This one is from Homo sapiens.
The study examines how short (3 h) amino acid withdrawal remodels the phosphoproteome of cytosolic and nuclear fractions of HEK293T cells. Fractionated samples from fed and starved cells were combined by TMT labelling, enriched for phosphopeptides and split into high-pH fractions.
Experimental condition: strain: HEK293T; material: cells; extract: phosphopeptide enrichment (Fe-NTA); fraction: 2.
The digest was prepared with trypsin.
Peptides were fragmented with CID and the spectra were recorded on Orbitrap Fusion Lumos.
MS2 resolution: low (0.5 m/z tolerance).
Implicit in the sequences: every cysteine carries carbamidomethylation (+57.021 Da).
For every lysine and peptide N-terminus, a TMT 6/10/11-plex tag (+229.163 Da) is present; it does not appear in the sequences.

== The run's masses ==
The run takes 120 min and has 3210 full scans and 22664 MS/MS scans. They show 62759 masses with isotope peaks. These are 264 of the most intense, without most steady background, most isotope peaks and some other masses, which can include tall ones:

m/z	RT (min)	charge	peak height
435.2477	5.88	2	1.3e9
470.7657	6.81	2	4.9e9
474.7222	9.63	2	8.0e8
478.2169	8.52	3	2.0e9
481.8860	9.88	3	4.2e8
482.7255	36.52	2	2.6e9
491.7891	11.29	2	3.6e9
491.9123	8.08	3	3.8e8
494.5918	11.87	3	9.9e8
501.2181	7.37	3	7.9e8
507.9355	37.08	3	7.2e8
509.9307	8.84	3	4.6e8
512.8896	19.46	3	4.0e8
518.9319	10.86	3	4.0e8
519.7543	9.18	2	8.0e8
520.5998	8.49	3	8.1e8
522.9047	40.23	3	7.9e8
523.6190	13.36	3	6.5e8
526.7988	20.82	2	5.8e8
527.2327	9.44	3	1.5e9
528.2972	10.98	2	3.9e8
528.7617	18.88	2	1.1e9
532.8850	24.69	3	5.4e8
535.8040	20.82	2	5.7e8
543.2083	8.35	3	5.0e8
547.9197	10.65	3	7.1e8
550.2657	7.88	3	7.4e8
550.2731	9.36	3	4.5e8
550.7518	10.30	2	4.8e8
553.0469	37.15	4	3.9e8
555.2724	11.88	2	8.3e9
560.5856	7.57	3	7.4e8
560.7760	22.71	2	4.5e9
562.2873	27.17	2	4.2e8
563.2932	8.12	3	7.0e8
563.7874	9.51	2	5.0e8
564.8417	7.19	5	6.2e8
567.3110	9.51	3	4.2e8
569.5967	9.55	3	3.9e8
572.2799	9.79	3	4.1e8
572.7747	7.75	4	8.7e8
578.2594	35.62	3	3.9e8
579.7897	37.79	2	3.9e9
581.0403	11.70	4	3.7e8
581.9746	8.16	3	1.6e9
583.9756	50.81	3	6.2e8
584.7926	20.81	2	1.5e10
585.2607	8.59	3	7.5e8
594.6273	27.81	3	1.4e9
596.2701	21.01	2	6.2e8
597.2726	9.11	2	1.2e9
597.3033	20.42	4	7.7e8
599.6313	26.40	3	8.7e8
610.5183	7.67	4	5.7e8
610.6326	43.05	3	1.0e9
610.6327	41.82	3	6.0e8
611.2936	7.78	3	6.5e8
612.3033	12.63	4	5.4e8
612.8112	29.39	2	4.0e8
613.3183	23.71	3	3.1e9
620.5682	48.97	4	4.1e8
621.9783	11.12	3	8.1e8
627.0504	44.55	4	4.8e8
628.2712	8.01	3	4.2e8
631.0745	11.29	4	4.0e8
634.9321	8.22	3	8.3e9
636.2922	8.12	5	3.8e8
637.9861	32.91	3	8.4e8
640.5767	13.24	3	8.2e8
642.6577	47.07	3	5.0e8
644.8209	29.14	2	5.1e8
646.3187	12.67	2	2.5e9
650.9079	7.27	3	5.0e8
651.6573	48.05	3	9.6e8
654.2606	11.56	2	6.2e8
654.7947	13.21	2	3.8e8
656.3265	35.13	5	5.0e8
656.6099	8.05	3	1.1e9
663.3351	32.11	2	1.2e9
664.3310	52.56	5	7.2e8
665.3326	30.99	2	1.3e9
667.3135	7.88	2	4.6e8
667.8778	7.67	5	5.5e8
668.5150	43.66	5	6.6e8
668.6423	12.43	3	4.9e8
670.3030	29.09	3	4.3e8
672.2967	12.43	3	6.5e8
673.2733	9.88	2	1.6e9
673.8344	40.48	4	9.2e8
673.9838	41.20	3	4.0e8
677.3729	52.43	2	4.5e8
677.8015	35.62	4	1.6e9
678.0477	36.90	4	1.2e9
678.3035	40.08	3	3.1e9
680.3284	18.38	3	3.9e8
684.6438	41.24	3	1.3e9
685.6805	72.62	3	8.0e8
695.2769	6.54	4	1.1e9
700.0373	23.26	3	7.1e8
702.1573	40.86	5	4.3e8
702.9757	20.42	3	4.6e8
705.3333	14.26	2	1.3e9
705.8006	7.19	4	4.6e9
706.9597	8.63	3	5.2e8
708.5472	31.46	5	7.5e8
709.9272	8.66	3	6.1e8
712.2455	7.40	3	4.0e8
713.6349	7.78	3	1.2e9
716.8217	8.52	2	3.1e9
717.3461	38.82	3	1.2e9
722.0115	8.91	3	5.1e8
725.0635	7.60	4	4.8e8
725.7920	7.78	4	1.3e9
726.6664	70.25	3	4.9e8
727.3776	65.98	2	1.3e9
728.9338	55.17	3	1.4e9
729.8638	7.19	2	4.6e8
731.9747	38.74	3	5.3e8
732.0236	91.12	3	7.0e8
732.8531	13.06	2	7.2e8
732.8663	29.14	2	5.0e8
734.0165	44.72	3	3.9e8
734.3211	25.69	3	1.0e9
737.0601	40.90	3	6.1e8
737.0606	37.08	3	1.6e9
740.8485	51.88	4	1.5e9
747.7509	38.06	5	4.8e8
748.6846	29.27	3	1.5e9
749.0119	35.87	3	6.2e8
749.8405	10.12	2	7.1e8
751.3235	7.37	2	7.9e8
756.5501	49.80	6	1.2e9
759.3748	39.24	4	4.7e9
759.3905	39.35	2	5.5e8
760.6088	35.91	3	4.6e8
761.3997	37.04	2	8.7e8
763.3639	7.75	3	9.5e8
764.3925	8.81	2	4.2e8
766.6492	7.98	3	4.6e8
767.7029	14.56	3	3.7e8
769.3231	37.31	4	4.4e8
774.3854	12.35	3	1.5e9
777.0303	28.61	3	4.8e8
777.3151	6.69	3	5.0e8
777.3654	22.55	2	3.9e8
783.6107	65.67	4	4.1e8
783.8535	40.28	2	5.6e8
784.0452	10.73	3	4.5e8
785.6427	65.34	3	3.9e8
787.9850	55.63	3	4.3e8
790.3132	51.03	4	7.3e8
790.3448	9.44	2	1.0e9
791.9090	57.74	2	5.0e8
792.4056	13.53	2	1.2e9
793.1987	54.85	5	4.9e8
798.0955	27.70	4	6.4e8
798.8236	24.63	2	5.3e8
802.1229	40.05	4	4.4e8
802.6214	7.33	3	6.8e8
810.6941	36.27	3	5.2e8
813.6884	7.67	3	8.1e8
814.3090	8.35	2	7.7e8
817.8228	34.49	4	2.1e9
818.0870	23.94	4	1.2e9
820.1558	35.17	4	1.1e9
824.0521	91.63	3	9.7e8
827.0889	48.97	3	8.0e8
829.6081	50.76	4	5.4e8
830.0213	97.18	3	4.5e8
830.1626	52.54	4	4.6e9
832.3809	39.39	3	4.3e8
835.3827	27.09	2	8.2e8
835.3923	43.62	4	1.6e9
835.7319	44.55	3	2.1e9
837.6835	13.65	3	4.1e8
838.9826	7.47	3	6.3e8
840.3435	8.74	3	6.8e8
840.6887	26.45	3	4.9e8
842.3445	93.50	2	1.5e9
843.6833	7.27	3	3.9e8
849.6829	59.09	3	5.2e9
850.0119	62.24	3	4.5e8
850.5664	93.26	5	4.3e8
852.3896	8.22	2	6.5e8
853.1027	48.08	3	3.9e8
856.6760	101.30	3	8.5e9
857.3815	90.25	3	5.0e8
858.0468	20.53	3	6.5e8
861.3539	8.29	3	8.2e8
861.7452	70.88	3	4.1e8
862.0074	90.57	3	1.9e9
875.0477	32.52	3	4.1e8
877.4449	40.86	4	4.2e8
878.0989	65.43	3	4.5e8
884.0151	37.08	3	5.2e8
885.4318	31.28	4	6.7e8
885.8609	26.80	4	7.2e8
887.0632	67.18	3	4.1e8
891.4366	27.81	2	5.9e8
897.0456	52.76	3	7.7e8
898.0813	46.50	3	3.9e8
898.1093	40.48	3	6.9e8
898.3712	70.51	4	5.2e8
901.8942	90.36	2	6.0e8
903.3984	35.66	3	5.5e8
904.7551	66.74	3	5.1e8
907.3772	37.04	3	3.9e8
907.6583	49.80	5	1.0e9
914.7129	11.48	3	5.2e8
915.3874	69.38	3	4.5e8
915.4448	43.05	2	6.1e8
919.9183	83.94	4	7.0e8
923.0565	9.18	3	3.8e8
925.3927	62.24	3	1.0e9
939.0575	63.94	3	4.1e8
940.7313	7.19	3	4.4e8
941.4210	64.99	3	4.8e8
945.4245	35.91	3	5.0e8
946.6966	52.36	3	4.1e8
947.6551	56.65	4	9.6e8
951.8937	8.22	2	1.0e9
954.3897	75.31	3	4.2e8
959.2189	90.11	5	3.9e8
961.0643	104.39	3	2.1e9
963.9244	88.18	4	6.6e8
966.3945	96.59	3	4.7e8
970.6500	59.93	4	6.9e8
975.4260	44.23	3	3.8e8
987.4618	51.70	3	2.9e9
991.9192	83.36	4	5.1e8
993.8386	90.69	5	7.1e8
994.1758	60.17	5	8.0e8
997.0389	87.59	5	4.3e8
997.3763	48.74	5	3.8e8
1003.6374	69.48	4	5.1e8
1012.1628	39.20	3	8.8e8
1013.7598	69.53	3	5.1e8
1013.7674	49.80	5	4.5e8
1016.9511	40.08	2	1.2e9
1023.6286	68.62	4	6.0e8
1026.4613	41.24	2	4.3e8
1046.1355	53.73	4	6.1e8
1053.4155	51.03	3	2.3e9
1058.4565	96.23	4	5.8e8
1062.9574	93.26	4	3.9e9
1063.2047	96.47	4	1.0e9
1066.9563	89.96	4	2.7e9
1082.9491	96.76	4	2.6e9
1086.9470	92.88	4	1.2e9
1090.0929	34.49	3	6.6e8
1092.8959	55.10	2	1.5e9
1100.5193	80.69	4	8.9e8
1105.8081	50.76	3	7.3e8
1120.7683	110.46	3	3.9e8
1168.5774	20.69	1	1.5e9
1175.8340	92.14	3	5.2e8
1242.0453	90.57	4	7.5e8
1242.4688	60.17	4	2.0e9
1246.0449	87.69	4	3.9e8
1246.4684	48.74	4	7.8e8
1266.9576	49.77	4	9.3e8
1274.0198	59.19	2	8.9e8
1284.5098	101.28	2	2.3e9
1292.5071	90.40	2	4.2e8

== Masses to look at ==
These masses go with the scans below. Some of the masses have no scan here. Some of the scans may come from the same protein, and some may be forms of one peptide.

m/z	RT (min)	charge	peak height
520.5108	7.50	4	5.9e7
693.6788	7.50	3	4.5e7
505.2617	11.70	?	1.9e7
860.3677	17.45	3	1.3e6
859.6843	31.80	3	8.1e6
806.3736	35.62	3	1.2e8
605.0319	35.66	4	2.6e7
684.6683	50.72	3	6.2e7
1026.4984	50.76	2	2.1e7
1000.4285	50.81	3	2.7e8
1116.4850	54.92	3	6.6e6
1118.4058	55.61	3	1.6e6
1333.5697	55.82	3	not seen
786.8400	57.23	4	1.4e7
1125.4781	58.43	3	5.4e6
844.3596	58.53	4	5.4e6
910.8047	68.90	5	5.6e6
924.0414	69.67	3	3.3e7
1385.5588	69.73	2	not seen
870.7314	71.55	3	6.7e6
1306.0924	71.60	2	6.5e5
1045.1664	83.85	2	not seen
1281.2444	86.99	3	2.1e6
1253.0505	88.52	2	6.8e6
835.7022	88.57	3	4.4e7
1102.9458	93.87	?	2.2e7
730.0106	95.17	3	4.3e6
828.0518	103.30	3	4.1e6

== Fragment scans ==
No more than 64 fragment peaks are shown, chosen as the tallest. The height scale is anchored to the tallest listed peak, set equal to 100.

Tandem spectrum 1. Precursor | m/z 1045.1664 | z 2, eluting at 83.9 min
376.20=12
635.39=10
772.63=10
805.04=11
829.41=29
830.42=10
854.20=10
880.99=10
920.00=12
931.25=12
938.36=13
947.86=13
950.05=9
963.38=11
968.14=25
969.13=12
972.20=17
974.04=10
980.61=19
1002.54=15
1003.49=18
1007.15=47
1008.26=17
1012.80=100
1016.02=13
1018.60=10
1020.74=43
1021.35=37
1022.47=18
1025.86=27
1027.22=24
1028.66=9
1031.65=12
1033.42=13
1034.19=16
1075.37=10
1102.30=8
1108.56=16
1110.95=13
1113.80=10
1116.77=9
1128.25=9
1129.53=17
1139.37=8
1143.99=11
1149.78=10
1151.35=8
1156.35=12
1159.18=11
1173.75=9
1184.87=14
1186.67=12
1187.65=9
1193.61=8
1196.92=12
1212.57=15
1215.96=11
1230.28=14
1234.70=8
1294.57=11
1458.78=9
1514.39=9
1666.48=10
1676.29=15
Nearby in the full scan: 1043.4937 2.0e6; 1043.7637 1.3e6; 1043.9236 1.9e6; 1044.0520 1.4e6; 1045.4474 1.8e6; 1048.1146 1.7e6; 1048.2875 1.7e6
Candidate: no reliable match

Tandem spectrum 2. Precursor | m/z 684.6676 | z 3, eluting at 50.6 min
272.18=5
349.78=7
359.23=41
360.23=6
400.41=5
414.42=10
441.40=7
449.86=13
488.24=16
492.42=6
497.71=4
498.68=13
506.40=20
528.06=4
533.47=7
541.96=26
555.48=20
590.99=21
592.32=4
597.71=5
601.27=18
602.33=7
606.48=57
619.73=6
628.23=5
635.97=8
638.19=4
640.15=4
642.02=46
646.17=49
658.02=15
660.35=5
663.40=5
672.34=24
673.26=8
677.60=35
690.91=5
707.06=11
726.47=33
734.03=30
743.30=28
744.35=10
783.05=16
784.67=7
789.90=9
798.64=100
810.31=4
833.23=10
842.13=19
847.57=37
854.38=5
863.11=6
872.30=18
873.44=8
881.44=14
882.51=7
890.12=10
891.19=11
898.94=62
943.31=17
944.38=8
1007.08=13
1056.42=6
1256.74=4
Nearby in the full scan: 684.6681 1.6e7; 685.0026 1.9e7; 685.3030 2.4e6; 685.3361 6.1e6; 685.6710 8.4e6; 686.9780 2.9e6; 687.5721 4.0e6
Candidate: ENS(ph)REALAEAALESPR
Confidence: 99%
Also possible: none in contention
Protein: Na(+)/H(+) exchange regulatory cofactor NHE-RF1 (NHERF1, O14745)
Fragment assignments:
m/z 272.18: y2
m/z 349.78: b4-98(2+)
m/z 359.23: y3 or b1
m/z 414.42: b5-98(2+)
m/z 449.86: b6-98(2+)
m/z 488.24: y4
m/z 498.68: b6(2+)
m/z 506.40: b7-98(2+)
m/z 541.96: b8-98(2+)
m/z 555.48: b7(2+) or y11-18(2+)
m/z 590.99: b8(2+)
m/z 601.27: y5
m/z 602.33: y5 iso1
m/z 606.48: b9-98(2+)
m/z 619.73: y12-18(2+)
m/z 640.15: b3
m/z 642.02: b10-98(2+)
m/z 646.17: b9-18(2+)
m/z 672.34: y6
m/z 673.26: y6 iso1
m/z 677.60: b11-98(2+)
m/z 690.91: b10(2+)
m/z 707.06: y13(2+)
m/z 726.47: b11(2+)
m/z 734.03: b12-98(2+)
m/z 743.30: y7
m/z 744.35: y7 iso1
m/z 783.05: b12(2+)
m/z 798.64: b13-98(2+) or y15-98(2+)
m/z 842.13: b14-98(2+)
m/z 847.57: y15(2+) or b13(2+)
m/z 854.38: y8-18
m/z 872.30: y8
m/z 873.44: y8 iso1
m/z 891.19: b14(2+)
m/z 943.31: y9
m/z 944.38: y9 iso1
m/z 1056.42: y10
m/z 1256.74: y12

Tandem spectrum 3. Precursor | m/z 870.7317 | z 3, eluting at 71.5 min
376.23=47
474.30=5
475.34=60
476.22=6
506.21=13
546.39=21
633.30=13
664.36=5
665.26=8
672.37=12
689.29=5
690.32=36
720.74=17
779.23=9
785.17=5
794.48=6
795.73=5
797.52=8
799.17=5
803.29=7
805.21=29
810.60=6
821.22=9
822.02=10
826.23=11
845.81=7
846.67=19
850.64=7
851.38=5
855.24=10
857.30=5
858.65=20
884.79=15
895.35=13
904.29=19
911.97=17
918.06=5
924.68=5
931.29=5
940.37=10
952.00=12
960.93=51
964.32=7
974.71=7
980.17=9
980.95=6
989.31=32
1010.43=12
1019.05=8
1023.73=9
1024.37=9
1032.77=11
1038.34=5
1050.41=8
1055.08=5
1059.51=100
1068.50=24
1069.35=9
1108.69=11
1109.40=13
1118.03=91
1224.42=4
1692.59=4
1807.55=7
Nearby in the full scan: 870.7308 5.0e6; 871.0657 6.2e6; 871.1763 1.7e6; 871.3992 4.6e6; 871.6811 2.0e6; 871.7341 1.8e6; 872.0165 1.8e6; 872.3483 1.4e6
Candidate: YLSADSGDADDS(ph)DADLGSAVK
Confidence: 98%
Also possible: none in contention
Protein: Transcription termination factor 1 (TTF1, Q15361)
Fragment assignments:
m/z 376.23: y1
m/z 475.34: y2
m/z 476.22: y2 iso1
m/z 506.21: b2
m/z 546.39: y3
m/z 633.30: y4
m/z 664.36: b4
m/z 672.37: y5-18
m/z 690.32: y5
m/z 779.23: b5
m/z 803.29: y6
m/z 846.67: b14(2+)
m/z 855.24: b15-98(2+)
m/z 895.35: a7 or b15-18(2+)
m/z 904.29: b15(2+)
m/z 911.97: b16-98(2+)
m/z 924.68: y17-98(2+)
m/z 940.37: b17-98(2+)
m/z 952.00: b16-18(2+)
m/z 960.93: b16(2+)
m/z 989.31: b17(2+)
m/z 1010.43: a8
m/z 1023.73: b18-18(2+)
m/z 1032.77: b18(2+)
m/z 1038.34: b8
m/z 1059.51: b19-18(2+)
m/z 1068.50: b19(2+)
m/z 1109.40: b9 or y20(2+)
m/z 1118.03: b20(2+)
m/z 1224.42: b10
m/z 1692.59: b14
m/z 1807.55: b15

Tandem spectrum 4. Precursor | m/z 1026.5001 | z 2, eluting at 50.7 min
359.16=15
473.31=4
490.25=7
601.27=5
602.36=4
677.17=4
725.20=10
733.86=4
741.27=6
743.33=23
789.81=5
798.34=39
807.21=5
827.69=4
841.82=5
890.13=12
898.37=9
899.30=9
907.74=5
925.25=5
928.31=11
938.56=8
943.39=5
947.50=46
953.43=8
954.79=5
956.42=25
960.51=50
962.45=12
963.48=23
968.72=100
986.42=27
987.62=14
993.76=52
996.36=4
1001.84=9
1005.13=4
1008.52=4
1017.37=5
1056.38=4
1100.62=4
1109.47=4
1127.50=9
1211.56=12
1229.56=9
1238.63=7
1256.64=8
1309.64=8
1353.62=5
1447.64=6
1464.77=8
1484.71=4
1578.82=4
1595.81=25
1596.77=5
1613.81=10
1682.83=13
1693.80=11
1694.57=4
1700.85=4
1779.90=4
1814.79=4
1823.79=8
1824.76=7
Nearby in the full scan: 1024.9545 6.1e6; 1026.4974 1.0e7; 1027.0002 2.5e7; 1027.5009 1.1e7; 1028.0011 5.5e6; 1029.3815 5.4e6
Same neutral mass as scan 2, at another charge and at about the same time. Recurring here: scan 2's y5, y7, y9, y10 and y12.
Candidate: ENS(ph)REALAEAALESPR
Confidence: 95%
Also possible: none in contention
Protein: Na(+)/H(+) exchange regulatory cofactor NHE-RF1 (NHERF1, O14745)
Fragment assignments:
m/z 359.16: y3 or b1
m/z 473.31: b2
m/z 601.27: y5
m/z 733.86: b12-98(2+)
m/z 741.27: y14-98(2+)
m/z 743.33: y7
m/z 798.34: b13-98(2+) or y15-98(2+)
m/z 841.82: b14-98(2+)
m/z 898.37: b6-98
m/z 925.25: b5
m/z 943.39: y9
m/z 996.36: b6
m/z 1017.37: precursor-18(2+)
m/z 1056.38: y10
m/z 1109.47: b7
m/z 1127.50: y11
m/z 1211.56: b9-98
m/z 1238.63: y12-18
m/z 1256.64: y12
m/z 1309.64: b9
m/z 1353.62: b11-98
m/z 1595.81: y15-98 or b13-98
m/z 1682.83: b14-98
m/z 1693.80: y15 or b13
m/z 1779.90: b15-98

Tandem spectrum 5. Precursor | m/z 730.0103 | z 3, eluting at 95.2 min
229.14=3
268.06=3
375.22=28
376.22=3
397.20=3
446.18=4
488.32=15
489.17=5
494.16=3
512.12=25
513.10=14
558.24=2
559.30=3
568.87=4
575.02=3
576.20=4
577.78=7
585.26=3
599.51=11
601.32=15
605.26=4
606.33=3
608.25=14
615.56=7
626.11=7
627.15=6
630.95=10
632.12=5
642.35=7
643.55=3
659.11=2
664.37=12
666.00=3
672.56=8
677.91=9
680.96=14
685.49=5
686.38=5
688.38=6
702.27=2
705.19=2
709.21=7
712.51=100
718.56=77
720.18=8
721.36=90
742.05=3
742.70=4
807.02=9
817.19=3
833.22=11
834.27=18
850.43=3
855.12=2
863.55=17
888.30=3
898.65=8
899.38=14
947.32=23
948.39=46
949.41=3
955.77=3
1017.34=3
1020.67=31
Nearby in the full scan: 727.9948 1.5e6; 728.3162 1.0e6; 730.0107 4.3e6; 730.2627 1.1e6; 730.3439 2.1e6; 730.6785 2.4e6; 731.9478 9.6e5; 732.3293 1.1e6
Candidate: unassigned

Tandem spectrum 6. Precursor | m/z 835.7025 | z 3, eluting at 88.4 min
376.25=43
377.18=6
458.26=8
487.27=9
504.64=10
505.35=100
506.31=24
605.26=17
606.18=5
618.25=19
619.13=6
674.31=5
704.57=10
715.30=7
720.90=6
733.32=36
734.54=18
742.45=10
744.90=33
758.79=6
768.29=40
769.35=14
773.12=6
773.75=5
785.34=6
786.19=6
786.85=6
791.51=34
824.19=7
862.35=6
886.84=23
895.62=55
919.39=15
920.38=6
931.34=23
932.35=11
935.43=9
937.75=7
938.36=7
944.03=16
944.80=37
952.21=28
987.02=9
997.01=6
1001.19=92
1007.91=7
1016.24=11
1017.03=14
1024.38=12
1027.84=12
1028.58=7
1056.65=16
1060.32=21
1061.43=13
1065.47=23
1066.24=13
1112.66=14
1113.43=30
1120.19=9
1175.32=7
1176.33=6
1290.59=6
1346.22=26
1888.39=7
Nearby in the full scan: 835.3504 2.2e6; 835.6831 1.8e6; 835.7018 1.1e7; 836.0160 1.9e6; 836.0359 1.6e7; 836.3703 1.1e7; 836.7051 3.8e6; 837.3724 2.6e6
Candidate: DIFYYEDDS(ph)EGEDIEK
Confidence: 99%
Also possible: none in contention
Protein: Transcription termination factor 1 (TTF1, Q15361)
Fragment assignments:
m/z 376.25: y1
m/z 377.18: y1 iso1
m/z 458.26: b2
m/z 487.27: y2-18
m/z 505.35: y2
m/z 506.31: y2 iso1
m/z 605.26: b3
m/z 606.18: b3 iso1
m/z 618.25: y3
m/z 619.13: y3 iso1
m/z 674.31: y10-98(2+)
m/z 715.30: y4-18
m/z 733.32: y4
m/z 744.90: b10-98(2+)
m/z 768.29: b4
m/z 769.35: b4 iso1
m/z 773.12: b11-98(2+)
m/z 862.35: y5
m/z 886.84: b12(2+)
m/z 895.62: b13-98(2+)
m/z 919.39: y6
m/z 920.38: y6 iso1
m/z 931.34: b5
m/z 932.35: b5 iso1
m/z 935.43: b13-18(2+)
m/z 944.80: b13(2+)
m/z 952.21: b14-98(2+)
m/z 1001.19: b14(2+)
m/z 1016.24: b15-98(2+)
m/z 1024.38: y14(2+)
m/z 1060.32: b6
m/z 1061.43: b6 iso1
m/z 1065.47: b15(2+)
m/z 1175.32: b7
m/z 1176.33: b7 iso1
m/z 1290.59: b8

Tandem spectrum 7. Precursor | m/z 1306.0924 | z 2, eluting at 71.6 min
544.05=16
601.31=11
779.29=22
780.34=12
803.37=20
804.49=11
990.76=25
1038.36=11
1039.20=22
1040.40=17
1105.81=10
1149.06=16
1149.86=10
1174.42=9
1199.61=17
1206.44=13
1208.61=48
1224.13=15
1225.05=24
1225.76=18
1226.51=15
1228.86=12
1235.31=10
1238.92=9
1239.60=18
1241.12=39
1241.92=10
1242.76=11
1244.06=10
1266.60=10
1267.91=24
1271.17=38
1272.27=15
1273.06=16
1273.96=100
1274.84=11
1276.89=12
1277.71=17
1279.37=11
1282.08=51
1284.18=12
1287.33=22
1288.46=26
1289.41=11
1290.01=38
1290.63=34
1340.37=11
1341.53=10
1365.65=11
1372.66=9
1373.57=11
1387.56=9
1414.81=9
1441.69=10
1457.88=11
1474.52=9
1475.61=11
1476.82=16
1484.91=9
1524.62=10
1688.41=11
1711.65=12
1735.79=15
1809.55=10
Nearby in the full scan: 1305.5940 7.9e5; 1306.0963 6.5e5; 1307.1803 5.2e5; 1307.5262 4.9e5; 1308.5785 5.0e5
Candidate: YLSADSGDADDS(ph)DADLGSAVK isolated at M+1
Confidence: 45%
Also possible: YLSADSGDADDSDADLGS(ph)AVK isolated at M+1 [5%]
Same sequence; the site is what is uncertain.
Protein: Transcription termination factor 1 (TTF1, Q15361), if the peptide is right
Fragment assignments (first sequence):
m/z 779.29: b5
m/z 780.34: b5 iso1
m/z 803.37: y6
m/z 804.49: y6 iso1
m/z 1038.36: b8
m/z 1206.44: b10-18
m/z 1271.17: y10
m/z 1272.27: y10 iso1
m/z 1288.46: y11-98
m/z 1289.41: y11-98 iso1
m/z 1474.52: y13-98

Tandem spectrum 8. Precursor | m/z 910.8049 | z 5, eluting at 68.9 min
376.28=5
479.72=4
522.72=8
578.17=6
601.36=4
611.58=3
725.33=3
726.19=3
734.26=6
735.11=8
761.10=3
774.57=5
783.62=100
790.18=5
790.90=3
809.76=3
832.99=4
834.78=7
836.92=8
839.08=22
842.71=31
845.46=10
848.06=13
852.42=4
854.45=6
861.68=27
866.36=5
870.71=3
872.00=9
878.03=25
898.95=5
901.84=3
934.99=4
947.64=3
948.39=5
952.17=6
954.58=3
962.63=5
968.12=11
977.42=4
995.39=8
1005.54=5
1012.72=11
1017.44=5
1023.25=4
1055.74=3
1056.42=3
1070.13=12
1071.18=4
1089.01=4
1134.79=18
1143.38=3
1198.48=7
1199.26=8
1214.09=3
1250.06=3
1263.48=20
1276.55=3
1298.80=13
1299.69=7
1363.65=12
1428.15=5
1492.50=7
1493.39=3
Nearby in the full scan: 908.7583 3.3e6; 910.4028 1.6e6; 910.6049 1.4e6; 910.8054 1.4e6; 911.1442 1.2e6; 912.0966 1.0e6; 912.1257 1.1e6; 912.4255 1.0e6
Candidate: IKEEPVS(ph)EEGEEDEEQEAEEEPMDTS(ph)PSGLHSK isolated at M+2
Confidence: 70%
Also possible: IKEEPVS(ph)EEGEEDEEQEAEEEPMDTSPSGLHS(ph)K isolated at M+2 [10%]; IKEEPVS(ph)EEGEEDEEQEAEEEPMDT(ph)SPSGLHSK isolated at M+2 [5%]; IKEEPVS(ph)EEGEEDEEQEAEEEPMDTSPS(ph)GLHSK isolated at M+2 [5%]
Same sequence; the site is what is uncertain.
Protein: DNA-directed RNA polymerase III subunit RPC5 (POLR3E, Q9NVU0)
Fragment assignments (first sequence):
m/z 376.28: y1
m/z 735.11: y11(2+)
m/z 783.62: y12(2+)
m/z 842.71: b17(3+)
m/z 848.06: y13(2+)
m/z 898.95: b12-98(2+)
m/z 954.58: y7
m/z 1005.54: b13(2+)
m/z 1012.72: y16(2+)
m/z 1055.74: b5
m/z 1070.13: b14(2+)
m/z 1134.79: b15(2+)
m/z 1214.09: b17-98(2+)
m/z 1263.48: b17(2+)
m/z 1298.80: b18(2+)

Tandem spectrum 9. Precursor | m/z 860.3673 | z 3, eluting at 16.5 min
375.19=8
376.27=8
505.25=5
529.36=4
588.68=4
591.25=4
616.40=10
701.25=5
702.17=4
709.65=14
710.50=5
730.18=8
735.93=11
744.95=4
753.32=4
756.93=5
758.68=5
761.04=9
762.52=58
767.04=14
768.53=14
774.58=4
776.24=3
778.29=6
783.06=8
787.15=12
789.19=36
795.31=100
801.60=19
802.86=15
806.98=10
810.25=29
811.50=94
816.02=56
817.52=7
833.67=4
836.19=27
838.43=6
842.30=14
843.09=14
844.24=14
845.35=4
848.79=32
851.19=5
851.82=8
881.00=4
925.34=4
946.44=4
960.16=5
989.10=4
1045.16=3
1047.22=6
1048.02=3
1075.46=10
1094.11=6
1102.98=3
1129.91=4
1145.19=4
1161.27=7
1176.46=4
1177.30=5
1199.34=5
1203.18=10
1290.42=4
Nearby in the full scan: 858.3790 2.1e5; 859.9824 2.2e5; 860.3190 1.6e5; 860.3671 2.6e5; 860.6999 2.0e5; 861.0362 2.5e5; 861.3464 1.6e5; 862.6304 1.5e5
Candidate: SSLVNESETNQNSS(ph)SDSEAER
Confidence: 45%
Also possible: SSLVNESETNQNSSS(ph)DSEAER [40%]; SSLVNESETNQNSSSDS(ph)EAER [5%]; SSLVNESETNQNS(ph)SSDSEAER [5%]
Same sequence; the site is what is uncertain.
Protein: Transcription factor 7-like 2 (TCF7L2, Q9NQB0)
Fragment assignments (first sequence):
m/z 375.19: y3
m/z 376.27: a2
m/z 591.25: y5
m/z 616.40: b4
m/z 709.65: b11(2+)
m/z 730.18: b5
m/z 767.04: b12(2+)
m/z 768.53: y14-98(2+)
m/z 776.24: y7-17
m/z 801.60: b13-18(2+)
m/z 810.25: b13(2+)
m/z 817.52: y14(2+)
m/z 842.30: b6-17
m/z 925.34: y16(2+)
m/z 946.44: b7
m/z 960.16: y8
m/z 1047.22: y9
m/z 1075.46: b8
m/z 1102.98: b18(2+)
m/z 1161.27: y10
m/z 1176.46: b9
m/z 1203.18: b20(2+)

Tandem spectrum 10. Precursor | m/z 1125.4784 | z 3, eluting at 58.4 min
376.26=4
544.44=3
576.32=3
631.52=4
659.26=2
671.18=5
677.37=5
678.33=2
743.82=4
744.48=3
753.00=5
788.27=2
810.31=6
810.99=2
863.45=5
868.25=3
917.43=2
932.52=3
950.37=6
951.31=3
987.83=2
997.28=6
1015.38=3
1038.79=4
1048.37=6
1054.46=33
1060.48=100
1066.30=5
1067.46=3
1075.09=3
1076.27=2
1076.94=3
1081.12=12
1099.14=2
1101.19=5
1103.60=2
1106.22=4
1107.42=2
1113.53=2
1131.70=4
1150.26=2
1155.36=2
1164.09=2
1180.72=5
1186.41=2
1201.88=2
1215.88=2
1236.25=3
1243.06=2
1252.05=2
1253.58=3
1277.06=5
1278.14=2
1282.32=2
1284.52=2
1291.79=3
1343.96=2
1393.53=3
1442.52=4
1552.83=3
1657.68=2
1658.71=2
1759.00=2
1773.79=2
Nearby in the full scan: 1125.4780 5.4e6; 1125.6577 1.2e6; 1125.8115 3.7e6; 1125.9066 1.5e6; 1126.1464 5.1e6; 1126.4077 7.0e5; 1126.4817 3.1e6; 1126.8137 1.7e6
Candidate: VNFS(ph)EEGET(ph)EEDDQDSSHSSVTTVK
Confidence: 95%
Also possible: none in contention
Protein: Torsin-1A-interacting protein 1 (TOR1AIP1, Q5JTV8)
Fragment assignments:
m/z 376.26: y1
m/z 544.44: y8(2+)
m/z 576.32: y3
m/z 631.52: y10(2+)
m/z 659.26: b4-98
m/z 677.37: y4
m/z 678.33: y4 iso1
m/z 753.00: y12(2+)
m/z 788.27: b5-98
m/z 810.31: y13(2+)
m/z 863.45: y6
m/z 917.43: b6-98
m/z 950.37: y7
m/z 951.31: y7 iso1
m/z 1015.38: b6
m/z 1048.37: b15-18(2+)
m/z 1054.46: b7-18
m/z 1131.70: y19-98(2+)
m/z 1164.09: b18-98(2+)
m/z 1180.72: y19(2+)
m/z 1284.52: b9-98
m/z 1657.68: b12-98
m/z 1658.71: b12-98 iso1

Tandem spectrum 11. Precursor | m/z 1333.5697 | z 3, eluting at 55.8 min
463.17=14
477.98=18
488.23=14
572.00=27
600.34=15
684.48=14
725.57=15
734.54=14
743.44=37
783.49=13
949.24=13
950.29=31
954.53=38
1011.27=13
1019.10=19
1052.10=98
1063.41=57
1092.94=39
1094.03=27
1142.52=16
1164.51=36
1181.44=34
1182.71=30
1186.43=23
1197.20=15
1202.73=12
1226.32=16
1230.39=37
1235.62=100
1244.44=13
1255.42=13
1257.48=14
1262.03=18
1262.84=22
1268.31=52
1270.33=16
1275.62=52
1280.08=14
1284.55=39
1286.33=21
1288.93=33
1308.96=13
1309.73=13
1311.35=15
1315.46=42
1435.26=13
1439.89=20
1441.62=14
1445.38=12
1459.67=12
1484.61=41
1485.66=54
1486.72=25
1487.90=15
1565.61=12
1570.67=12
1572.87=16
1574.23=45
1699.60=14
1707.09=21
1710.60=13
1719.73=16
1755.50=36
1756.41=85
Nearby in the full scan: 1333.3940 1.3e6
Candidate: EEPVS(ph)EEGEEDEEQEAEEEPMDTSPSGLHSK isolated at M+1
Confidence: 98%
Also possible: none in contention
Protein: DNA-directed RNA polymerase III subunit RPC5 (POLR3E, Q9NVU0)
Fragment assignments:
m/z 463.17: y2
m/z 477.98: y7(2+)
m/z 488.23: b2
m/z 572.00: y9(2+)
m/z 600.34: y3
m/z 684.48: b4
m/z 743.44: y12(2+)
m/z 954.53: y7
m/z 1019.10: b15-18(2+)
m/z 1063.41: b16(2+)
m/z 1142.52: y9
m/z 1230.39: y20(2+)
m/z 1441.62: b11-98
m/z 1445.38: y24(2+)
m/z 1485.66: y12
m/z 1486.72: y12 iso1
m/z 1570.67: b12-98
m/z 1574.23: y26(2+)
m/z 1699.60: b13-98 or b28(2+)
m/z 1707.09: y28(2+) or y29-98(2+)
m/z 1755.50: y29(2+)

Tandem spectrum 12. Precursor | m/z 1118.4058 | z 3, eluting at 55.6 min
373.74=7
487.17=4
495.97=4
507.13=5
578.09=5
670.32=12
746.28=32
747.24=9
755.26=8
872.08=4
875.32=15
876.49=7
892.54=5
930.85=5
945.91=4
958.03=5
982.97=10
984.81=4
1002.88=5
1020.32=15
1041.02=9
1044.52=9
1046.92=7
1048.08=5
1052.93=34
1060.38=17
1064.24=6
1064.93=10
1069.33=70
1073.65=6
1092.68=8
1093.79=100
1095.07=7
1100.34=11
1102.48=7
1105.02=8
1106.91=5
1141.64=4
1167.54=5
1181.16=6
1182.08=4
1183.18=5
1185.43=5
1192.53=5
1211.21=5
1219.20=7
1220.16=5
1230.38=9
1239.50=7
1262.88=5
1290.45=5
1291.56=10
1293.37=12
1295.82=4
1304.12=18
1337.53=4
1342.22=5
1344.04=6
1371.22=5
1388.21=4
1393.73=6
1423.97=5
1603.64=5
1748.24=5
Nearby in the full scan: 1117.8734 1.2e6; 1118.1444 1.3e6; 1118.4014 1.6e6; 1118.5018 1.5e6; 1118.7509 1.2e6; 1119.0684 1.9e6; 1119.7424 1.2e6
Candidate: no confident match

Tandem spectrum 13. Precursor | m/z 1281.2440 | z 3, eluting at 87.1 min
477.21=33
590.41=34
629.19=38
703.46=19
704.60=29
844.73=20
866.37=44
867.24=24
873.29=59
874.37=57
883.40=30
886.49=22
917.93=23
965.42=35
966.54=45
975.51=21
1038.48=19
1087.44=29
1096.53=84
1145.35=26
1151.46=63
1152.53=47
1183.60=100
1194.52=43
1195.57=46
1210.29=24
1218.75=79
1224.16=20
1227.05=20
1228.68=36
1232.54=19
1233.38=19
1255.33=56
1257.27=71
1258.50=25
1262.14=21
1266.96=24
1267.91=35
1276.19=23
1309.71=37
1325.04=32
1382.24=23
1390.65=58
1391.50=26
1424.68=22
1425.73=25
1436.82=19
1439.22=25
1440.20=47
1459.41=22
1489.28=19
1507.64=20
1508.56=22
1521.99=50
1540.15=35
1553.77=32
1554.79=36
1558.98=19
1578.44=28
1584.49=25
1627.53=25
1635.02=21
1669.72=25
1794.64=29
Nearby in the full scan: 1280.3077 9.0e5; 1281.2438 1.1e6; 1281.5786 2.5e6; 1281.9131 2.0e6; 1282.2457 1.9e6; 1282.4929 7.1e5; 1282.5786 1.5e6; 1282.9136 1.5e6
Candidate: RQDEDYDEQVEES(ph)LQDEDDNDVYILTK
Confidence: 99%
Also possible: none in contention
Protein: Importin-5 (IPO5, O00410)
Fragment assignments:
m/z 477.21: y2
m/z 590.41: y3
m/z 629.19: b3
m/z 703.46: y4
m/z 704.60: b9(2+)
m/z 866.37: y5
m/z 867.24: y5 iso1
m/z 873.29: b5
m/z 883.40: b12(2+)
m/z 917.93: b13-98(2+)
m/z 965.42: y6
m/z 966.54: b13(2+)
m/z 1038.48: b15-98(2+)
m/z 1087.44: b15(2+)
m/z 1145.35: b16(2+)
m/z 1151.46: b7
m/z 1152.53: b7 iso1
m/z 1194.52: y8
m/z 1232.54: y19-98(2+)
m/z 1266.96: b18(2+)
m/z 1309.71: y9
m/z 1424.68: y10
m/z 1439.22: b21(2+)
m/z 1507.64: b10
m/z 1508.56: b10 iso1
m/z 1553.77: y11
m/z 1554.79: y11 iso1

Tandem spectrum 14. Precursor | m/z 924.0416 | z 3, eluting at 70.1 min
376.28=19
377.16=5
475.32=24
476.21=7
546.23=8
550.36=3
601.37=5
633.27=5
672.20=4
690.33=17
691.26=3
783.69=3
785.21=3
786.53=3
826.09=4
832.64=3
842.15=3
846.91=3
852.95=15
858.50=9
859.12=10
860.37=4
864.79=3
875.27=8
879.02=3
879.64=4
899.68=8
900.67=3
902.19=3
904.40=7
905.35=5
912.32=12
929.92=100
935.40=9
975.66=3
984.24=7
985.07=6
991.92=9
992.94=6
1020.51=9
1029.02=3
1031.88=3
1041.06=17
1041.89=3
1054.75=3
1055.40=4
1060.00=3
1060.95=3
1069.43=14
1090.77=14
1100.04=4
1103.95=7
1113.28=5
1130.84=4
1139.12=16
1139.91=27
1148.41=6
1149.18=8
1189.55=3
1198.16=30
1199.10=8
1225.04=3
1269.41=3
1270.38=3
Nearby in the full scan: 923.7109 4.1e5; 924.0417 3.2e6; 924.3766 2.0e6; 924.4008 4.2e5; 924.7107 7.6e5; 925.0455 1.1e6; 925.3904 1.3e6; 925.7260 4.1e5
Against scan 3, the neutral mass is about 159.93 Da heavier. Recurring here: scan 3's y1, y2, y3, y4 and y5. Shifted by that mass, divided by the ion's charge: that scan's b15(2+) to 984.24, b17(2+) to 1069.43.
Candidate: YLS(ph)ADS(ph)GDADDS(ph)DADLGSAVK
Confidence: 55%
Also possible: Y(ph)LSADS(ph)GDADDS(ph)DADLGSAVK [15%]; Y(ph)LS(ph)ADSGDADDS(ph)DADLGSAVK [5%]
Same sequence; the site is what is uncertain.
Protein: Transcription termination factor 1 (TTF1, Q15361), if the peptide is right
Fragment assignments (first sequence):
m/z 376.28: y1
m/z 377.16: y1 iso1
m/z 475.32: y2
m/z 476.21: y2 iso1
m/z 546.23: y3
m/z 633.27: y4
m/z 690.33: y5
m/z 691.26: y5 iso1
m/z 859.12: b5
m/z 935.40: b15-98(2+)
m/z 984.24: b15(2+)
m/z 991.92: b16-98(2+)
m/z 1020.51: b17-98(2+)
m/z 1041.06: b16(2+) or y18-17(2+)
m/z 1069.43: b17(2+)
m/z 1149.18: b20-98(2+)
m/z 1198.16: b20(2+) or b8
m/z 1269.41: b9

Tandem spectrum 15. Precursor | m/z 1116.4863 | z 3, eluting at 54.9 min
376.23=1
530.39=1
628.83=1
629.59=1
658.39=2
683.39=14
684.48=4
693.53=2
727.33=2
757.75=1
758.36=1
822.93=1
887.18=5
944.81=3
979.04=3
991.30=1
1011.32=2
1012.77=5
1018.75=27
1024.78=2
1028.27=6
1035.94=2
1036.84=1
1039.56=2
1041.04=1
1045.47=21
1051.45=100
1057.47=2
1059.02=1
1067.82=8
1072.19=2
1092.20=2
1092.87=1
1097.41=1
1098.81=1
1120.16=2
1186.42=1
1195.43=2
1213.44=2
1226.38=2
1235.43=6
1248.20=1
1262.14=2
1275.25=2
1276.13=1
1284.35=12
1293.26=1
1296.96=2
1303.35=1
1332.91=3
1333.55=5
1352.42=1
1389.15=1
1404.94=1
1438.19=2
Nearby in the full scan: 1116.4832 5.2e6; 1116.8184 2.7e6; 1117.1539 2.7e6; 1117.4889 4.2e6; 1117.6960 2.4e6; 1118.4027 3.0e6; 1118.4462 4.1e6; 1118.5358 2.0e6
Candidate: NSVQS(ph)GES(ph)DS(ph)DEEEESKEPPIK
Confidence: 95%
Also possible: none in contention
Protein: E3 ubiquitin-protein ligase MYCBP2 (MYCBP2, O75592)
Fragment assignments:
m/z 683.39: y4
m/z 684.48: y4 iso1
m/z 887.18: y11(2+)
m/z 944.81: y12(2+)
m/z 979.04: y13-98(2+)
m/z 1028.27: y13(2+)
m/z 1213.44: y17-98(2+)
m/z 1275.25: b9-18
m/z 1276.13: b9-18 iso1
m/z 1284.35: b18-98(2+)
m/z 1296.96: y18-98(2+)

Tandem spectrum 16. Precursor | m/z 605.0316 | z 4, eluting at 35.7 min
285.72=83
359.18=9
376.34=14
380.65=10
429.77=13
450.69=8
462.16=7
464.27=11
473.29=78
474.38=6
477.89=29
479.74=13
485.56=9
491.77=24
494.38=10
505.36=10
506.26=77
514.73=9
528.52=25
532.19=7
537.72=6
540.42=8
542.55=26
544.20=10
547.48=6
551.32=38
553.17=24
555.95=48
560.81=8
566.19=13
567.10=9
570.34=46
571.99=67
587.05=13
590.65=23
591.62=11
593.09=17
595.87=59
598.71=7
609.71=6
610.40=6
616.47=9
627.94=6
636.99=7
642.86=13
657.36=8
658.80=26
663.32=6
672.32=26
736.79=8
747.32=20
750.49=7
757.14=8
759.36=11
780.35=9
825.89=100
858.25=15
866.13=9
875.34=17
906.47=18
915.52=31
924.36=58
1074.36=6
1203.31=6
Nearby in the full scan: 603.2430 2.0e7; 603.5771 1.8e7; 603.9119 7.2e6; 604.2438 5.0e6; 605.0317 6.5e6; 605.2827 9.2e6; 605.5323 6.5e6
Candidate: SAS(ph)SDTSEELNSQDSPPK
Confidence: 50%
Also possible: SASS(ph)DTSEELNSQDSPPK [35%]; S(ph)ASSDTSEELNSQDSPPK [10%]
Same sequence; the site is what is uncertain.
Protein: Na(+)/H(+) exchange regulatory cofactor NHE-RF1 (NHERF1, O14745)
Fragment assignments (first sequence):
m/z 285.72: y3(2+)
m/z 359.18: y1-17
m/z 376.34: y1
m/z 450.69: y6(2+)
m/z 473.29: y2
m/z 474.38: y2 iso1
m/z 494.38: y7(2+)
m/z 544.20: b4-98
m/z 551.32: y8(2+)
m/z 553.17: b9-98(2+)
m/z 570.34: y3
m/z 598.71: y9-18(2+)
m/z 609.71: b10-98(2+)
m/z 657.36: y4
m/z 658.80: b10(2+)
m/z 663.32: y10-18(2+)
m/z 672.32: y10(2+)
m/z 736.79: y11(2+)
m/z 750.49: b12-18(2+)
m/z 757.14: b5
m/z 759.36: b12(2+)
m/z 780.35: y12(2+)
m/z 858.25: b6
m/z 875.34: b15-98(2+)
m/z 915.52: b15-18(2+)
m/z 924.36: b15(2+)
m/z 1074.36: b8
m/z 1203.31: b9

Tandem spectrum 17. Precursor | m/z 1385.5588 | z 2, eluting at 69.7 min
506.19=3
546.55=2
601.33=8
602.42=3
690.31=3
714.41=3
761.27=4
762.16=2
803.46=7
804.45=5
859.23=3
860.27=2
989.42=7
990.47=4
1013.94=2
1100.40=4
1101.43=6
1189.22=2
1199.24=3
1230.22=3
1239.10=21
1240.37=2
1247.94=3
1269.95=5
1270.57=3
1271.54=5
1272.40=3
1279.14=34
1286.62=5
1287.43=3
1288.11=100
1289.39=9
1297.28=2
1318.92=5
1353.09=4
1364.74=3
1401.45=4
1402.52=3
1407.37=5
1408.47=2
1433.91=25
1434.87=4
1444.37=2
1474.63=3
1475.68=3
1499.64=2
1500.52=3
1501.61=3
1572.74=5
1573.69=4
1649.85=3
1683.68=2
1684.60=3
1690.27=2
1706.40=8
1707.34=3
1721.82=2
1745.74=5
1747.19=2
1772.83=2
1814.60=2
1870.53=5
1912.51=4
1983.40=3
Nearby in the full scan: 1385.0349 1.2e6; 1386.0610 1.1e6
Against scan 3, the neutral mass is about 159.93 Da heavier. The peaks in common include that scan's b2, y5 and y6.
Candidate: YLS(ph)ADS(ph)GDADDS(ph)DADLGSAVK
Confidence: 85%
Also possible: none in contention
Protein: Transcription termination factor 1 (TTF1, Q15361)
Fragment assignments:
m/z 506.19: b2
m/z 690.31: y5
m/z 761.27: b5-98
m/z 762.16: b5-98 iso1
m/z 803.46: y6
m/z 859.23: b5
m/z 860.27: b5 iso1
m/z 989.42: y8
m/z 990.47: y8 iso1
m/z 1100.40: b8-98
m/z 1271.54: y10
m/z 1272.40: y10 iso1
m/z 1286.62: b10-98
m/z 1287.43: b10-98 iso1
m/z 1401.45: b11-98
m/z 1402.52: b11-98 iso1
m/z 1474.63: y13-98
m/z 1475.68: y13-98 iso1
m/z 1499.64: b11
m/z 1572.74: y13
m/z 1573.69: y13 iso1
m/z 1683.68: b13-98
m/z 1684.60: b13-98 iso1

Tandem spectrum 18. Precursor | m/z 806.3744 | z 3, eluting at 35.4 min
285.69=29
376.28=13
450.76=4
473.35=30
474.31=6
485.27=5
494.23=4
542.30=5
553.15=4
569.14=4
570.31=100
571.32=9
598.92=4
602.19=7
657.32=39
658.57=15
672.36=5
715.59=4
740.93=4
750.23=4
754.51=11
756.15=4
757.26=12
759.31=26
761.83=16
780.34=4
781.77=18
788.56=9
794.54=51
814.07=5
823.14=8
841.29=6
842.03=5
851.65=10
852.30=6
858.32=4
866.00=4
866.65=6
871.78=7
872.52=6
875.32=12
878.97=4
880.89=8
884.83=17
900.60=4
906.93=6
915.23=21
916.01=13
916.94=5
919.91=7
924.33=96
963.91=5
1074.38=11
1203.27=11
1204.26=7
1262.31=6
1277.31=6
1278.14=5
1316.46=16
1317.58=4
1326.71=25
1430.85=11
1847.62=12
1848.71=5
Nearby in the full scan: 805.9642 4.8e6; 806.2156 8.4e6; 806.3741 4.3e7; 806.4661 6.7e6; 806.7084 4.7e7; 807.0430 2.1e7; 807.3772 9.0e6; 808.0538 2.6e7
Candidate: SAS(ph)SDTSEELNSQDSPPK
Confidence: 45%
Also possible: SASS(ph)DTSEELNSQDSPPK [35%]; S(ph)ASSDTSEELNSQDSPPK [15%]
Same sequence; the site is what is uncertain.
Protein: Na(+)/H(+) exchange regulatory cofactor NHE-RF1 (NHERF1, O14745)
Fragment assignments (first sequence):
m/z 285.69: y3(2+)
m/z 376.28: y1
m/z 450.76: y6(2+)
m/z 473.35: y2
m/z 474.31: y2 iso1
m/z 494.23: y7(2+)
m/z 553.15: b9-98(2+)
m/z 570.31: y3
m/z 571.32: y3 iso1
m/z 598.92: y9-18(2+)
m/z 602.19: b9(2+)
m/z 657.32: y4
m/z 672.36: y10(2+)
m/z 750.23: b12-18(2+)
m/z 757.26: b5
m/z 759.31: b12(2+)
m/z 780.34: y12(2+)
m/z 858.32: b6
m/z 871.78: b14-18(2+)
m/z 875.32: b15-98(2+)
m/z 880.89: b14(2+)
m/z 915.23: b15-18(2+)
m/z 924.33: b15(2+)
m/z 963.91: b16-18(2+)
m/z 1074.38: b8
m/z 1203.27: b9
m/z 1204.26: b9 iso1
m/z 1316.46: b10
m/z 1317.58: b10 iso1
m/z 1326.71: y10-17
m/z 1847.62: b15
m/z 1848.71: b15 iso1

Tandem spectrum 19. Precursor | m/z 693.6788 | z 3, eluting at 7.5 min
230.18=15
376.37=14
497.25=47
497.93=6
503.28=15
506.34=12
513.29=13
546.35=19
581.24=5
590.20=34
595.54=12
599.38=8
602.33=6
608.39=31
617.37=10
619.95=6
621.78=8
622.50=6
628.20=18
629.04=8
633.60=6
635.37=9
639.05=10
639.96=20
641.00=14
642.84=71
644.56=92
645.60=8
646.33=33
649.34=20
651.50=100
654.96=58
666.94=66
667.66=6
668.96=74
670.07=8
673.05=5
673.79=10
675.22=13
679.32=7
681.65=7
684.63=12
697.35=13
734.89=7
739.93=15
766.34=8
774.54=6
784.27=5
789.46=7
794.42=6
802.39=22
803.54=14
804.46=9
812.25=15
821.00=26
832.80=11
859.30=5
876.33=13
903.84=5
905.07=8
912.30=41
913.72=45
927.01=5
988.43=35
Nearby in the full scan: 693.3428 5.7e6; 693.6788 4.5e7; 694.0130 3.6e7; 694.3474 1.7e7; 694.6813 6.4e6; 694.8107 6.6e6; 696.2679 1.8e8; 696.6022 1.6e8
Candidate: SGEVAEGEARS(ph)PSHK
Confidence: 85%
Also possible: SGEVAEGEARSPS(ph)HK [10%]
Same sequence; the site is what is uncertain.
Protein: E3 SUMO-protein ligase CBX4 (CBX4, O00257)
Fragment assignments (first sequence):
m/z 376.37: y1
m/z 497.25: y7-98(2+)
m/z 503.28: b3
m/z 513.29: y2
m/z 546.35: y7(2+)
m/z 599.38: b10-18(2+)
m/z 602.33: b4
m/z 608.39: b10(2+)
m/z 642.84: b11-98(2+)
m/z 654.96: y10-98(2+)
m/z 679.32: y4-18
m/z 697.35: y4
m/z 734.89: b13-98(2+)
m/z 766.34: y5-98
m/z 802.39: b6
m/z 859.30: b7
m/z 988.43: b8

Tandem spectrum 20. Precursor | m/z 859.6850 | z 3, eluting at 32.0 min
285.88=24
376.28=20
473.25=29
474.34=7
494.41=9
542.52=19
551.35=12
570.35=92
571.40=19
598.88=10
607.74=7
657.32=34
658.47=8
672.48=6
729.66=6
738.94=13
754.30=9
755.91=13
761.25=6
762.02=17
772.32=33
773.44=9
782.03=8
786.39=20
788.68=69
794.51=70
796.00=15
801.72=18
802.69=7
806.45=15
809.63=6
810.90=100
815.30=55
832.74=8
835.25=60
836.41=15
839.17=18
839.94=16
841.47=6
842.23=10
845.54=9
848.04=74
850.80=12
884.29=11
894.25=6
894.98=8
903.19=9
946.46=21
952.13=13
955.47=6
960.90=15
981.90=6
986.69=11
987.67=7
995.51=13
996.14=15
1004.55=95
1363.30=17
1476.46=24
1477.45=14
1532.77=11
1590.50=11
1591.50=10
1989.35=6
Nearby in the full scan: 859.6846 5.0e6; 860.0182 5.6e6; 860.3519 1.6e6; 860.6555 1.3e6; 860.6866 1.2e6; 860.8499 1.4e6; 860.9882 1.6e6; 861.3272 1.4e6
Candidate: SAS(ph)S(ph)DTS(ph)EELNSQDSPPK
Confidence: 35%
Also possible: SASS(ph)DT(ph)S(ph)EELNSQDSPPK [15%]; SAS(ph)SDT(ph)S(ph)EELNSQDSPPK [15%]; SAS(ph)S(ph)DT(ph)SEELNSQDSPPK [10%]
Same sequence; the site is what is uncertain.
Protein: Na(+)/H(+) exchange regulatory cofactor NHE-RF1 (NHERF1, O14745), if the peptide is right
Fragment assignments (first sequence):
m/z 285.88: y3(2+)
m/z 376.28: y1
m/z 473.25: y2
m/z 474.34: y2 iso1
m/z 494.41: y7(2+)
m/z 551.35: y8(2+)
m/z 570.35: y3
m/z 571.40: y3 iso1
m/z 598.88: y9-18(2+)
m/z 607.74: y9(2+)
m/z 657.32: y4
m/z 658.47: y4 iso1
m/z 672.48: y10(2+)
m/z 729.66: b10-18(2+)
m/z 738.94: b10(2+)
m/z 754.30: y5-18
m/z 772.32: y5
m/z 773.44: y5 iso1
m/z 796.00: b11(2+)
m/z 839.17: b12(2+)
m/z 894.25: b13-18(2+)
m/z 903.19: b13(2+)
m/z 955.47: b15-98(2+)
m/z 960.90: b14(2+)
m/z 995.51: b15-18(2+)
m/z 1004.55: b15(2+)
m/z 1363.30: b9
m/z 1476.46: b10
m/z 1477.45: b10 iso1
m/z 1590.50: b11
m/z 1591.50: b11 iso1

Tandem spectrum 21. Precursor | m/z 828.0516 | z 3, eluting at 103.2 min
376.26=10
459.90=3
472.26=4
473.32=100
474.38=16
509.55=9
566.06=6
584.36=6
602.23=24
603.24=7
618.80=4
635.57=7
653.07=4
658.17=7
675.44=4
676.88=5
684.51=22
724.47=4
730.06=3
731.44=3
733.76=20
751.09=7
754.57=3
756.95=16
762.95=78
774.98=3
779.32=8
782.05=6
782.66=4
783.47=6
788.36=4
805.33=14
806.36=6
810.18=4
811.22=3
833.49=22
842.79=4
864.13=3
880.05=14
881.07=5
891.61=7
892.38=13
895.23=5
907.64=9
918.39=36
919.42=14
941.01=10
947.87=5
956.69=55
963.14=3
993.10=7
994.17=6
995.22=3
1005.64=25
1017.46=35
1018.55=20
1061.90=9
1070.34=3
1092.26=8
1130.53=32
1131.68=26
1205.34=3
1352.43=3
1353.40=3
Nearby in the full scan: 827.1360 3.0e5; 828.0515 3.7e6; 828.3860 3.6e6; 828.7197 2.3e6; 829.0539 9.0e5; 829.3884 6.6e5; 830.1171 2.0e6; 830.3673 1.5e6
Candidate: LEDAFIVIS(ph)DS(ph)DGEEPK
Confidence: 99%
Also possible: none in contention
Protein: BRCA1-A complex subunit RAP80 (UIMC1, Q96RL1)
Fragment assignments:
m/z 376.26: y1
m/z 472.26: b2
m/z 473.32: y2
m/z 474.38: y2 iso1
m/z 602.23: y3
m/z 603.24: y3 iso1
m/z 658.17: b4
m/z 676.88: y9(2+)
m/z 684.51: y10-98(2+)
m/z 731.44: y4
m/z 733.76: y11-98(2+) or y10(2+)
m/z 782.66: y11(2+)
m/z 788.36: y5
m/z 805.33: b5
m/z 806.36: b5 iso1
m/z 892.38: b14-98(2+)
m/z 918.39: b6
m/z 919.42: b6 iso1
m/z 941.01: b14(2+)
m/z 956.69: b15-98(2+) or y15-98(2+)
m/z 1005.64: b15(2+) or y15(2+)
m/z 1017.46: b7
m/z 1018.55: b7 iso1
m/z 1061.90: y16-17(2+) or y16-18(2+)
m/z 1130.53: b8
m/z 1131.68: b8 iso1
m/z 1352.43: y9
m/z 1353.40: y9 iso1

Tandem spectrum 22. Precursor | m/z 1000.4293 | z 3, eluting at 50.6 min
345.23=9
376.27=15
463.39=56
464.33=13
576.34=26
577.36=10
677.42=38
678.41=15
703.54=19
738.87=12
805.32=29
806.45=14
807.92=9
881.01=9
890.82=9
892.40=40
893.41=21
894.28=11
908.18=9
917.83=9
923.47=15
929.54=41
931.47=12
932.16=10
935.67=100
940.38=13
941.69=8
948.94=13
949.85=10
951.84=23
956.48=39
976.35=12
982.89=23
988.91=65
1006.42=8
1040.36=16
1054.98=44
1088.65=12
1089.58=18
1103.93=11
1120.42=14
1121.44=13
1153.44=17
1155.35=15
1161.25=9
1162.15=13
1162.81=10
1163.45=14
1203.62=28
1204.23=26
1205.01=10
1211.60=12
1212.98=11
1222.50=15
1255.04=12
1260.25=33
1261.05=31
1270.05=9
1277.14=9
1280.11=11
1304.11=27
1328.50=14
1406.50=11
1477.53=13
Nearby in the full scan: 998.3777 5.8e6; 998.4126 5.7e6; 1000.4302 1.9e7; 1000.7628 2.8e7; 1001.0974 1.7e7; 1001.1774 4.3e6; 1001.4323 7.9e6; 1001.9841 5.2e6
Candidate: DSHS(ph)S(ph)EEDEASSQTDLSQTISK
Confidence: 25%
Also possible: DS(ph)HSS(ph)EEDEASSQTDLSQTISK [20%]; DS(ph)HS(ph)SEEDEASSQTDLSQTISK [20%]
Same sequence; the site is what is uncertain.
Protein: Torsin-1A-interacting protein 1 (TOR1AIP1, Q5JTV8), if the peptide is right
Fragment assignments (first sequence):
m/z 345.23: b1
m/z 376.27: y1
m/z 463.39: y2
m/z 464.33: y2 iso1
m/z 576.34: y3
m/z 577.36: y3 iso1
m/z 677.42: y4
m/z 678.41: y4 iso1
m/z 738.87: b10(2+)
m/z 805.32: b5-98 or y5
m/z 881.01: b13-18(2+)
m/z 892.40: y6
m/z 893.41: y6 iso1
m/z 931.47: b14-18(2+)
m/z 940.38: b14(2+)
m/z 948.94: b15-98(2+)
m/z 988.91: b15-18(2+)
m/z 1120.42: y8
m/z 1161.25: b7
m/z 1162.15: b18(2+)
m/z 1163.45: b19-98(2+)
m/z 1203.62: y9-18 or b19-18(2+)
m/z 1260.25: b20-18(2+)
m/z 1328.50: y21(2+)

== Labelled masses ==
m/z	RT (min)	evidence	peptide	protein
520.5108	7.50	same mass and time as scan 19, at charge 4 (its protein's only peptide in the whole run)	SGEVAEGEARS(ph)PSHK (site uncertain)	CBX4 (rests on one peptide)
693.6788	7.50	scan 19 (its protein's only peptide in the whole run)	SGEVAEGEARS(ph)PSHK (site uncertain)	CBX4 (rests on one peptide)
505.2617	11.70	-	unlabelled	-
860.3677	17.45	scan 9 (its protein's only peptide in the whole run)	SSLVNESETNQNSS(ph)SDSEAER (site uncertain)	TCF7L2 (rests on one peptide)
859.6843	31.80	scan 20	SAS(ph)S(ph)DTS(ph)EELNSQDSPPK (only a guess)	NHERF1, if the peptide is right
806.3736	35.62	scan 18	SAS(ph)SDTSEELNSQDSPPK (site uncertain)	NHERF1
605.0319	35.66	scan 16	SAS(ph)SDTSEELNSQDSPPK (site uncertain)	NHERF1
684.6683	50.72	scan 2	ENS(ph)REALAEAALESPR	NHERF1
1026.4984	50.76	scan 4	ENS(ph)REALAEAALESPR	NHERF1
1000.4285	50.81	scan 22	DSHS(ph)S(ph)EEDEASSQTDLSQTISK (only a guess)	TOR1AIP1, if the peptide is right
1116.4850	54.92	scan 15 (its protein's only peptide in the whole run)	NSVQS(ph)GES(ph)DS(ph)DEEEESKEPPIK	MYCBP2 (rests on one peptide)
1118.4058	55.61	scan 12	unlabelled	-
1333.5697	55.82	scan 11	EEPVS(ph)EEGEEDEEQEAEEEPMDTSPSGLHSK isolated at M+1	POLR3E
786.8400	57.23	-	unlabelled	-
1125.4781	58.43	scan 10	VNFS(ph)EEGET(ph)EEDDQDSSHSSVTTVK	TOR1AIP1
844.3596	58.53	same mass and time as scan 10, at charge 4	VNFS(ph)EEGET(ph)EEDDQDSSHSSVTTVK	TOR1AIP1
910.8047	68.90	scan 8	IKEEPVS(ph)EEGEEDEEQEAEEEPMDTS(ph)PSGLHSK isolated at M+2 (site uncertain)	POLR3E
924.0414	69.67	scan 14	YLS(ph)ADS(ph)GDADDS(ph)DADLGSAVK (uncertain)	TTF1, if the peptide is right
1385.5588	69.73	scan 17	YLS(ph)ADS(ph)GDADDS(ph)DADLGSAVK	TTF1
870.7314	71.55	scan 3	YLSADSGDADDS(ph)DADLGSAVK	TTF1
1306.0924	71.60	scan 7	YLSADSGDADDS(ph)DADLGSAVK isolated at M+1 (only a guess)	TTF1, if the peptide is right
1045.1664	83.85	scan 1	unlabelled	-
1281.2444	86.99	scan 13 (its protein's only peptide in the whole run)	RQDEDYDEQVEES(ph)LQDEDDNDVYILTK	IPO5 (rests on one peptide)
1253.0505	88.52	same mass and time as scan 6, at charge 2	DIFYYEDDS(ph)EGEDIEK	TTF1
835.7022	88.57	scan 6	DIFYYEDDS(ph)EGEDIEK	TTF1
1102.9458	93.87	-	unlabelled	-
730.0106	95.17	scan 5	unlabelled	-
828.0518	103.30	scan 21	LEDAFIVIS(ph)DS(ph)DGEEPK	UIMC1

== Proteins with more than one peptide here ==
- Scans 2, 4, 16 and 18: 2 peptides of Na(+)/H(+) exchange regulatory cofactor NHE-RF1 (NHERF1, O14745). These scans cover residues 267-282 and 288-305 of its 358 residues. Scan 20 may belong here too.
- Scans 3, 6 and 17: 2 peptides of Transcription termination factor 1 (TTF1, Q15361). These scans cover residues 476-496 and 864-879 of its 905 residues. Scans 7 and 14 may belong here too.
- Scans 8 and 11: 2 peptides of DNA-directed RNA polymerase III subunit RPC5 (POLR3E, Q9NVU0). These scans cover residues 497-529 of its 708 residues.